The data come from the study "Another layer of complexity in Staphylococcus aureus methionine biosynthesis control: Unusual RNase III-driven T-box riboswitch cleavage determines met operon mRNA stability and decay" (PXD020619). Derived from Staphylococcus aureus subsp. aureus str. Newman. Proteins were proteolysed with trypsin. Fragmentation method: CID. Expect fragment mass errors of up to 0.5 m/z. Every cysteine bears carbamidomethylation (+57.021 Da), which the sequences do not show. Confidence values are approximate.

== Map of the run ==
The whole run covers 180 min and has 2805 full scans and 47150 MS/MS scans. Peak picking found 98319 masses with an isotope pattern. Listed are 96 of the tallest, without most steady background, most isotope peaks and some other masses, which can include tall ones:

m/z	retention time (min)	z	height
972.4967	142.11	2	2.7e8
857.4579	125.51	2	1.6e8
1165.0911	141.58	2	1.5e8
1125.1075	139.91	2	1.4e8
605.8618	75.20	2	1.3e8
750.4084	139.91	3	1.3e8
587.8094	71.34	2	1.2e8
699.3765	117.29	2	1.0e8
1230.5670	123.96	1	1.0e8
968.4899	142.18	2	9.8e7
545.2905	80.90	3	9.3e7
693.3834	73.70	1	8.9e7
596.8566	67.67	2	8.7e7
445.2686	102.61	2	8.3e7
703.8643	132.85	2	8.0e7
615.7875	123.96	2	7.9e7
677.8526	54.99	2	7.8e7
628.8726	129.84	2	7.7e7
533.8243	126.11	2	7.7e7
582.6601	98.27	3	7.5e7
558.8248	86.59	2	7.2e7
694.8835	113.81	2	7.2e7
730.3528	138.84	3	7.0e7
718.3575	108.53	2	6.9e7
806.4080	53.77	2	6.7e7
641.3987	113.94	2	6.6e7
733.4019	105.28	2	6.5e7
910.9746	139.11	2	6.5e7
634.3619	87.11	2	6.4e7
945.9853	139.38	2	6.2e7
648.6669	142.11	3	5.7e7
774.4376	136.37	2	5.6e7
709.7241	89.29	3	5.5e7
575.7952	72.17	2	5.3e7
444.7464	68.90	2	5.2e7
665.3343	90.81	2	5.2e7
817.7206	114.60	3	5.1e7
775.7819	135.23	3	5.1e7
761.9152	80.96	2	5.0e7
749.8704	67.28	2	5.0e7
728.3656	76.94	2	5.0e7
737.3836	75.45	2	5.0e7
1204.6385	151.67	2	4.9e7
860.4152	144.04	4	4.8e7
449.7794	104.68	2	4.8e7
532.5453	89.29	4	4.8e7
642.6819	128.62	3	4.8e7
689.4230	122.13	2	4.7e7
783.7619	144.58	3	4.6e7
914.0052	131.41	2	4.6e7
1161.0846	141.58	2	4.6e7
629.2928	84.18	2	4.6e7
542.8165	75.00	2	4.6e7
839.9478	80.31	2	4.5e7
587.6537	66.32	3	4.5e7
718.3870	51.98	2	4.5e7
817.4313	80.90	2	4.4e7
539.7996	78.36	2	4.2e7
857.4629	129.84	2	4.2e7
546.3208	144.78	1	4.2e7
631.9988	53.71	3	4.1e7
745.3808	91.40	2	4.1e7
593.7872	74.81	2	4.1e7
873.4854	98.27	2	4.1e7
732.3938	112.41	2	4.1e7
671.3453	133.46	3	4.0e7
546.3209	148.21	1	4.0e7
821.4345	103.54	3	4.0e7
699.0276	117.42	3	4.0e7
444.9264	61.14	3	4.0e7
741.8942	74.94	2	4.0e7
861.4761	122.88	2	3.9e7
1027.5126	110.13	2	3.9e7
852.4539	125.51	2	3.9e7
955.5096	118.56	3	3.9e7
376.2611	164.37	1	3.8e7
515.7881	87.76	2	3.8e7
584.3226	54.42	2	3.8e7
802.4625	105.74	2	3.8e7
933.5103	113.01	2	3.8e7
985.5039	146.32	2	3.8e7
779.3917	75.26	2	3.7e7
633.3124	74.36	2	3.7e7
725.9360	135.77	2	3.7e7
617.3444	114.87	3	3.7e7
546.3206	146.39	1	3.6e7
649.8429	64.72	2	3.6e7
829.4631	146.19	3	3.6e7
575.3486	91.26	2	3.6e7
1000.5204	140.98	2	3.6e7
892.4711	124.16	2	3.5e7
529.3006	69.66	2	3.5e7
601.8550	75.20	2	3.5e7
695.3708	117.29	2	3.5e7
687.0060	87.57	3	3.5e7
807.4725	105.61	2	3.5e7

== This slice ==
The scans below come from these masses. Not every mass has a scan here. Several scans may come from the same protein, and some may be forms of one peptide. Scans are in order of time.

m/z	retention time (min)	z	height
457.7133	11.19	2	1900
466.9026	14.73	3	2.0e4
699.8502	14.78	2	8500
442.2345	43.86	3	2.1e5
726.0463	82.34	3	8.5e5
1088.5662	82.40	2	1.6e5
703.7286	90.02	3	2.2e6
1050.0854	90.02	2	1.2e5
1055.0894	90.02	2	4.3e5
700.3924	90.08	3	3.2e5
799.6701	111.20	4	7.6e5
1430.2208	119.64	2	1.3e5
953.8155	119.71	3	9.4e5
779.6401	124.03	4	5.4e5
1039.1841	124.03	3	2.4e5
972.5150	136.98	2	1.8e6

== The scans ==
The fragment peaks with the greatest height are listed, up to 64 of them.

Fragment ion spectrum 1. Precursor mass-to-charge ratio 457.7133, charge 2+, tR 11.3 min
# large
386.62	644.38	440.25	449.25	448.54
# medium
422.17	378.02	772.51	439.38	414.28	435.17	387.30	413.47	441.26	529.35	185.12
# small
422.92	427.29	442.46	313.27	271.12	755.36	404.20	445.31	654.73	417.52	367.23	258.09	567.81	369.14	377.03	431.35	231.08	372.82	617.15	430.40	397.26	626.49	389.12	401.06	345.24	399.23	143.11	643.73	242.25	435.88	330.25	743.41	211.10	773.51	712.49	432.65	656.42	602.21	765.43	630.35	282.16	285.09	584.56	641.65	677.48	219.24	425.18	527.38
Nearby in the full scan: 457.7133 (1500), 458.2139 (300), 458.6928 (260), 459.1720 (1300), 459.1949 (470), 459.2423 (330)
Ranked matches:
  AAQDDTQR(+10) | 99%
Fragment annotation: {"386.62": "y6²⁺", "644.38": "y5", "448.54": "precursor-H2O²⁺", "422.17": "y7²⁺", "772.51": "y6", "414.28": "y3", "413.47": "y7-H2O²⁺", "529.35": "y4", "185.12": "y1", "313.27": "y2", "271.12": "b3", "755.36": "y6-NH3", "369.14": "b4-NH3", "397.26": "y3-NH3", "143.11": "b2", "773.51": "y6 isotope", "602.21": "b6"}

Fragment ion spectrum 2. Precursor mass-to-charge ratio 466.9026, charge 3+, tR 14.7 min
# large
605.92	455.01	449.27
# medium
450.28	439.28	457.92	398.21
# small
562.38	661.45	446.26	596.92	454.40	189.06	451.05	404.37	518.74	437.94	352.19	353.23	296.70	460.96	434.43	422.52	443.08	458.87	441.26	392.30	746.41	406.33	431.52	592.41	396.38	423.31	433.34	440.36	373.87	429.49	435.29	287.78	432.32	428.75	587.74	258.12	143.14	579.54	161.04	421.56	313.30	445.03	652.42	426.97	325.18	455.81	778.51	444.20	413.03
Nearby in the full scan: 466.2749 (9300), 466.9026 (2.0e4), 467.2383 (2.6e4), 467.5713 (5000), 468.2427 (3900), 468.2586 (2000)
Ranked matches:
  STSSQNSDGTIK(+8)R(+10) | 99%
Fragment annotation: {"605.92": "y11²⁺", "455.01": "y8²⁺", "398.21": "y7²⁺ or y11-H2O³⁺", "562.38": "y10²⁺", "596.92": "y11-H2O²⁺", "189.06": "b2", "518.74": "y9²⁺", "296.70": "y5²⁺", "460.96": "precursor-H2O³⁺", "434.43": "y3"}

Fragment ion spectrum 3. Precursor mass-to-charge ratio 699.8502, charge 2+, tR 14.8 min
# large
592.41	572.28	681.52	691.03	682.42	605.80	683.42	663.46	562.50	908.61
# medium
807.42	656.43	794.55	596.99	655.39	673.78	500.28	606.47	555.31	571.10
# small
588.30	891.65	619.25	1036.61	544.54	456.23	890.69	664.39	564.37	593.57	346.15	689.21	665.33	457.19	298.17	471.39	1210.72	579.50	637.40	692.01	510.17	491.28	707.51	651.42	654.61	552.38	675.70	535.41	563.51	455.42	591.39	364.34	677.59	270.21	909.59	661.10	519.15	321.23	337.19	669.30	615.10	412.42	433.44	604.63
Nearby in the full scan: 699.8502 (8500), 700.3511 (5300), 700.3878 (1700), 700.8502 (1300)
Ranked matches:
  STSSQNSDGTIK(+8)R(+10) | 99%
Fragment annotation: {"592.41": "y5", "691.03": "precursor-H2O²⁺", "605.80": "y11²⁺", "562.50": "y10²⁺", "908.61": "y8", "807.42": "b8", "656.43": "y12²⁺", "794.55": "y7", "596.99": "y11-H2O²⁺", "588.30": "b6-NH3", "891.65": "y8-NH3", "1036.61": "y9", "593.57": "y5 isotope", "1210.72": "y11", "491.28": "b5", "707.51": "y6", "535.41": "y4", "909.59": "y8 isotope", "321.23": "y2"}

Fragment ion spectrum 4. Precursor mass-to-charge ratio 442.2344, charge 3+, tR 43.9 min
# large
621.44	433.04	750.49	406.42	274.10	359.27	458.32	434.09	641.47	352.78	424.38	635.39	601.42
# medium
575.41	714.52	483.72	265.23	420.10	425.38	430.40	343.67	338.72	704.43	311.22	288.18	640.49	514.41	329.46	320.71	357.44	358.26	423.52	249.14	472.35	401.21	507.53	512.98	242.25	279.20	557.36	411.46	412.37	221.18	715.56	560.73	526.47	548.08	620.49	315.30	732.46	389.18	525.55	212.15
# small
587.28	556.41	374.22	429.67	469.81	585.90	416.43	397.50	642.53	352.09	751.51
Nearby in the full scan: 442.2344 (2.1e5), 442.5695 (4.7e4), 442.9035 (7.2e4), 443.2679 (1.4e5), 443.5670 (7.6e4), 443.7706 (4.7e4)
Ranked matches:
  K(+8)HDSVEYVFGK(+8) | 99%
Fragment annotation: {"621.44": "y5", "750.49": "y6", "359.27": "y3", "458.32": "y4", "352.78": "b6²⁺", "575.41": "b5", "704.43": "b6", "311.22": "y5²⁺", "557.36": "b9²⁺ or b5-H2O", "526.47": "y9²⁺", "389.18": "b3", "212.15": "y2", "585.90": "b10²⁺ or y10-H2O²⁺", "751.51": "y6 isotope"}

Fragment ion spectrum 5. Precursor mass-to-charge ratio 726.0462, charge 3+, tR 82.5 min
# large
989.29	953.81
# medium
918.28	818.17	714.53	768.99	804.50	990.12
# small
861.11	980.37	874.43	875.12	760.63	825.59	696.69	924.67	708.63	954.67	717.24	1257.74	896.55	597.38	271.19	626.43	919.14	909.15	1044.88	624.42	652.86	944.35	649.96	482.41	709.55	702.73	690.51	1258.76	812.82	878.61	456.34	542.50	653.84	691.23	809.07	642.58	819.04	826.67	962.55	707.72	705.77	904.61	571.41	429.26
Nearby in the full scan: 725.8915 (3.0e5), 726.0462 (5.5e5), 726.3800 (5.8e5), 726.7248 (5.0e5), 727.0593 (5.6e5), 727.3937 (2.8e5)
Ranked matches:
  AQAASLDSEQMR(+10)PLVVMSPK(+8) | 99%
Fragment annotation: {"989.29": "y18²⁺", "953.81": "y17²⁺", "918.28": "y16²⁺", "818.17": "y14²⁺", "804.50": "b15²⁺", "874.43": "y15²⁺", "760.63": "y13²⁺", "717.24": "y12²⁺", "271.19": "b3"}

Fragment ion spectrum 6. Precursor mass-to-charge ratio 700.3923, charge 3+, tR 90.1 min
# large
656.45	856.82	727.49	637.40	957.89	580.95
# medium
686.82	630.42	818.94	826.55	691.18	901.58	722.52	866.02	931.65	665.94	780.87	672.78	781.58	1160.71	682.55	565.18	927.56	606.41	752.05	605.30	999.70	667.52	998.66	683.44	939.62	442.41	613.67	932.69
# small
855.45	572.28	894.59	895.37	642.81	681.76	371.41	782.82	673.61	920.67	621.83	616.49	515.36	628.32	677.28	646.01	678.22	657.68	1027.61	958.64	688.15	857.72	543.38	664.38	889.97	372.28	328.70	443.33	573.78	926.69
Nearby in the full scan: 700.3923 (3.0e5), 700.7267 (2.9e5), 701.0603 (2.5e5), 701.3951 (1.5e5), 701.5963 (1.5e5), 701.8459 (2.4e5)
Ranked matches:
  IALANNPSHLEIVAPVVEGR | 90%
Fragment annotation: {"656.45": "y6", "727.49": "y7", "637.40": "b12²⁺", "957.89": "y18²⁺", "580.95": "b11²⁺", "686.82": "b13²⁺", "826.55": "y8", "901.58": "y17²⁺ or b9-NH3", "722.52": "b14²⁺", "866.02": "y16²⁺", "781.58": "b8", "1160.71": "b11", "752.05": "y14²⁺", "939.62": "y9", "328.70": "y6²⁺"}

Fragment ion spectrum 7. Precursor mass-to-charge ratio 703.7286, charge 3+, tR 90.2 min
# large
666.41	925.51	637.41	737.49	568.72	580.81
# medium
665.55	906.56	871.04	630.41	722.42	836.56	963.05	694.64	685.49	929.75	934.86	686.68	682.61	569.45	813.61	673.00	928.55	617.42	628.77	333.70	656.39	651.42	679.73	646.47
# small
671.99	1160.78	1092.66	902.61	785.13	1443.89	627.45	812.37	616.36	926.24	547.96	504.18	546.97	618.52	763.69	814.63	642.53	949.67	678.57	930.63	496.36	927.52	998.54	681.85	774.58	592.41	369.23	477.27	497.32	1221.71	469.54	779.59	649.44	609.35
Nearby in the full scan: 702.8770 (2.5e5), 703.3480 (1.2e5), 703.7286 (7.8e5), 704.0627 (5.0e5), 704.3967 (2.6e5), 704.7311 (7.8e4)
Against scan 6, the neutral mass is about 10.01 Da heavier. The peaks in common include that scan's b11, b11²⁺, b12²⁺ and b14²⁺. Shifted by that mass, divided by the ion's charge: that scan's y6 to 666.41, y6²⁺ to 333.70, y7 to 737.49, y8 to 836.56, y9 to 949.67.
Ranked matches:
  IALANNPSHLEIVAPVVEGR(+10) | 99%
Fragment annotation: {"666.41": "y6", "925.51": "b18-H2O²⁺", "637.41": "b12²⁺", "737.49": "y7", "580.81": "b11²⁺", "906.56": "y17²⁺", "871.04": "y16²⁺", "722.42": "b14²⁺", "836.56": "y8", "963.05": "y18²⁺ or b19²⁺", "934.86": "b18²⁺", "569.45": "y5", "333.70": "y6²⁺", "1160.78": "b11", "1443.89": "b14", "642.53": "y18³⁺", "949.67": "y9", "998.54": "y19²⁺", "649.44": "y6-NH3"}

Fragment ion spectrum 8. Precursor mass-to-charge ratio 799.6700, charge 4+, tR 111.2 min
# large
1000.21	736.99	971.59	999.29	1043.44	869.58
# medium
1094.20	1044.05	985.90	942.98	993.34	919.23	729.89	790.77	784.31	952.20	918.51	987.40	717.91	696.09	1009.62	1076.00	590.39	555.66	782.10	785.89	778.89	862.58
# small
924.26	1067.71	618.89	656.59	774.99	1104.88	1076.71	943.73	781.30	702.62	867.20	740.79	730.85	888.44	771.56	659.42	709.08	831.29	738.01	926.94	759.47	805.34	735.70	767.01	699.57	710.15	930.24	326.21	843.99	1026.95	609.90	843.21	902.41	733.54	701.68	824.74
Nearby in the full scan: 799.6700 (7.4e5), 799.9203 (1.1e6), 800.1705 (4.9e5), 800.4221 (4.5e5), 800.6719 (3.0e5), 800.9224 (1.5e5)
Ranked matches:
  TVAK(+8)PIDEFTSGGFEPILTESYQADK(+8)VTK(+8) | 98%
Fragment annotation: {"1000.21": "y18²⁺", "971.59": "y17²⁺", "999.29": "y27³⁺", "1043.44": "y19²⁺", "869.58": "y15²⁺", "1094.20": "y20²⁺", "942.98": "y16²⁺", "729.89": "b14²⁺ or y20³⁺", "1009.62": "b9", "590.39": "a6 or b11-H2O²⁺", "778.89": "y21³⁺", "862.58": "b8", "656.59": "b13²⁺", "659.42": "y6-H2O", "843.21": "b16²⁺", "733.54": "b7"}

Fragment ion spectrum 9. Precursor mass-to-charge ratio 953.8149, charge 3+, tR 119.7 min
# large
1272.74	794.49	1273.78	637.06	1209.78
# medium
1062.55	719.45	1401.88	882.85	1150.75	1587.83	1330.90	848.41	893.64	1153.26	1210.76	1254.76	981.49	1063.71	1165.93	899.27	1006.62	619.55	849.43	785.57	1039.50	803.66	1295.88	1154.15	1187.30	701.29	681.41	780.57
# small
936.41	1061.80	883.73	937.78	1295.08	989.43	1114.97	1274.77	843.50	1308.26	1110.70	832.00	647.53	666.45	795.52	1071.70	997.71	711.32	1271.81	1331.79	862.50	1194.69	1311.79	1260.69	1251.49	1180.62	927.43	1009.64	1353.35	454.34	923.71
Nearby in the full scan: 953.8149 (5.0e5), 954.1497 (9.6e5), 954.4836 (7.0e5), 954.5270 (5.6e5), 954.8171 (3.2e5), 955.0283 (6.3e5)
Relative to scan 8, this peptide measures about 336.23 Da lighter. The peaks in common include that scan's b8 and b9. Shifted by that mass, divided by the ion's charge: that scan's y17²⁺ to 803.66 (y14²⁺ here), y18²⁺ to 832.00 (y15²⁺ here).
Ranked matches:
  TVAK(+8)PIDEFTSGGFEPILTESYQADK(+8) | 99%
Fragment annotation: {"1272.74": "y11", "794.49": "b15²⁺", "1273.78": "y11 isotope", "637.06": "y11²⁺", "1062.55": "y9", "719.45": "y6", "1401.88": "y12", "1587.83": "b15", "848.41": "y7", "1254.76": "b12", "1063.71": "y9 isotope", "1006.62": "b19²⁺", "849.43": "y7 isotope", "785.57": "b15-H2O²⁺", "803.66": "y14²⁺", "1295.88": "b24²⁺", "1187.30": "b22-H2O²⁺", "1114.97": "b21²⁺", "1110.70": "b10", "832.00": "y15²⁺", "647.53": "b13-H2O²⁺", "997.71": "b19-H2O²⁺", "862.50": "b8", "1311.79": "b13", "1180.62": "b11-NH3", "1009.64": "b9", "1353.35": "b25²⁺"}

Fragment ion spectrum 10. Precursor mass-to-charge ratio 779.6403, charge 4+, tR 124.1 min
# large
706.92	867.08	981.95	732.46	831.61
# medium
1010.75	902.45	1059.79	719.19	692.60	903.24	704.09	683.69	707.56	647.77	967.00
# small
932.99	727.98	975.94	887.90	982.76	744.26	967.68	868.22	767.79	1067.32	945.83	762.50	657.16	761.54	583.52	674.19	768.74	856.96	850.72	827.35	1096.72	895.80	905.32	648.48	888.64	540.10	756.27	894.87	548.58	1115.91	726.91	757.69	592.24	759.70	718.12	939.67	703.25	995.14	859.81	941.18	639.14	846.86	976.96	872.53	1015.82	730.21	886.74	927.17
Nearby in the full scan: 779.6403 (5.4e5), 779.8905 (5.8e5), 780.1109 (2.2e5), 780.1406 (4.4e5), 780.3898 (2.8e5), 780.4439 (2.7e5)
Ranked matches:
  ATFDIHNSPLSEAAVVGFEYGYNVENK(+8)K(+8) | 99%
Fragment annotation: {"867.08": "y15²⁺", "981.95": "y26³⁺", "732.46": "y12²⁺", "831.61": "y14²⁺", "1010.75": "y18²⁺", "902.45": "y16²⁺", "719.19": "b14-H2O²⁺ or b14-NH3²⁺", "692.60": "b13²⁺", "704.09": "y11²⁺", "967.00": "y17²⁺", "932.99": "y25³⁺", "727.98": "b14²⁺"}

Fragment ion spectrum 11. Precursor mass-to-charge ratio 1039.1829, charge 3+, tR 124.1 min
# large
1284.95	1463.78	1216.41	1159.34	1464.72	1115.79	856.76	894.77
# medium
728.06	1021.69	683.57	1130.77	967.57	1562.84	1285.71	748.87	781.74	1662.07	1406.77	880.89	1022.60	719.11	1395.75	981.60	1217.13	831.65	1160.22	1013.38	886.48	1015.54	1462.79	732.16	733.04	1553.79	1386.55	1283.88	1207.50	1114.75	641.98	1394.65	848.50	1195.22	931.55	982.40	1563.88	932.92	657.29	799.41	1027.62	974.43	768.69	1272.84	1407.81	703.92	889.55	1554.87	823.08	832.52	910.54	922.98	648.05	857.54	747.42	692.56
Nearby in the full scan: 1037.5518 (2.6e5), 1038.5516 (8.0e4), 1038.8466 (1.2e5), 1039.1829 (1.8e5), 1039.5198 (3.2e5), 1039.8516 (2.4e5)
Same neutral mass as scan 10, at another charge and at about the same time. Recurring here: that scan's b13²⁺, b14²⁺, y11²⁺ and y14²⁺.
Ranked matches:
  ATFDIHNSPLSEAAVVGFEYGYNVENK(+8)K(+8) | 99%
Fragment annotation: {"1284.95": "y23²⁺", "1463.78": "y12", "1216.41": "y22²⁺", "1159.34": "y21²⁺", "1464.72": "y12 isotope", "1115.79": "y20²⁺", "856.76": "y23³⁺", "894.77": "y24³⁺", "728.06": "b14²⁺", "1130.77": "y9", "967.57": "y8", "1562.84": "y13", "1406.77": "y11", "831.65": "y14²⁺", "886.48": "b8", "1553.79": "b15", "1563.88": "y13 isotope", "799.41": "b7", "1407.81": "y11 isotope", "703.92": "y11²⁺", "1554.87": "b15 isotope", "910.54": "y7", "747.42": "y6", "692.56": "b13²⁺"}

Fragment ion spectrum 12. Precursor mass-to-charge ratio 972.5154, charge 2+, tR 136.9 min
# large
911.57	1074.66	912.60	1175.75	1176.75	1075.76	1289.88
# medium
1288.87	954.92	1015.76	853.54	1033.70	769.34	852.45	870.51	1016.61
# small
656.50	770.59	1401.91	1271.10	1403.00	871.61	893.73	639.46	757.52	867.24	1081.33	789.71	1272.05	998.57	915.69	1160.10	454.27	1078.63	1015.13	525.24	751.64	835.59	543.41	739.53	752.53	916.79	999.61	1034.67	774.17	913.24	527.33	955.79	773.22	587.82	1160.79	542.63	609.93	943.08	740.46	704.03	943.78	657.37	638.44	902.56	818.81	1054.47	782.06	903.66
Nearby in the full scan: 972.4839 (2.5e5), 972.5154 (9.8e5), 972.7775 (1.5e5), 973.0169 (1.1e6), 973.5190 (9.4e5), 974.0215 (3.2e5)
Ranked matches:
  EINDALLTYPDGFNILK(+8) | 90%
Fragment annotation: {"911.57": "y8", "1074.66": "y9", "912.60": "y8 isotope", "1175.75": "y10", "1176.75": "y10 isotope", "1075.76": "y9 isotope", "1288.87": "y11", "1015.76": "b9-H2O", "853.54": "b8-NH3", "1033.70": "b9", "769.34": "b7", "852.45": "b8-H2O", "870.51": "b8", "656.50": "b6", "1401.91": "y12", "1403.00": "y12 isotope", "871.61": "b8 isotope", "893.73": "y8-H2O", "639.46": "b6-NH3", "454.27": "b4-H2O", "525.24": "b5-H2O", "751.64": "b7-H2O", "543.41": "b5", "1034.67": "b9 isotope", "657.37": "b6 isotope", "638.44": "b6-H2O"}

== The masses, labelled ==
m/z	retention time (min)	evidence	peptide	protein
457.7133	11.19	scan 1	AAQDDTQR(+10)	odhA
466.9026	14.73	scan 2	STSSQNSDGTIK(+8)R(+10)	odhA
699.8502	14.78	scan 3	STSSQNSDGTIK(+8)R(+10)	odhA
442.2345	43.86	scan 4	K(+8)HDSVEYVFGK(+8)	odhA
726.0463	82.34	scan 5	AQAASLDSEQMR(+10)PLVVMSPK(+8)	odhA
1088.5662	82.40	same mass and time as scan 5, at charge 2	AQAASLDSEQMR(+10)PLVVMSPK(+8)	odhA
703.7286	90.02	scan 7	IALANNPSHLEIVAPVVEGR(+10)	odhA
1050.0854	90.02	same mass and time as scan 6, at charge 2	IALANNPSHLEIVAPVVEGR	odhA
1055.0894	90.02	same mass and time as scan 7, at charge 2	IALANNPSHLEIVAPVVEGR(+10)	odhA
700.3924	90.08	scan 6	IALANNPSHLEIVAPVVEGR	odhA
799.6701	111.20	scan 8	TVAK(+8)PIDEFTSGGFEPILTESYQADK(+8)VTK(+8)	odhA
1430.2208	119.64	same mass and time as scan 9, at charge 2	TVAK(+8)PIDEFTSGGFEPILTESYQADK(+8)	odhA
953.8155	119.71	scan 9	TVAK(+8)PIDEFTSGGFEPILTESYQADK(+8)	odhA
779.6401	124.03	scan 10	ATFDIHNSPLSEAAVVGFEYGYNVENK(+8)K(+8)	odhA
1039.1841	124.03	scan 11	ATFDIHNSPLSEAAVVGFEYGYNVENK(+8)K(+8)	odhA
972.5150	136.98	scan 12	EINDALLTYPDGFNILK(+8)	odhA

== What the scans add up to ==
- Scans 1, 2, 3, 4, 5, 6, 7, 8, 9, 10, 11 and 12: 9 peptides of 2-oxoglutarate dehydrogenase E1 component (odhA, A6QGW6). These scans cover residues 59-71, 308-327, 330-337, 477-487, 553-569, 648-675, 761-780 and 787-815 of its 932 residues.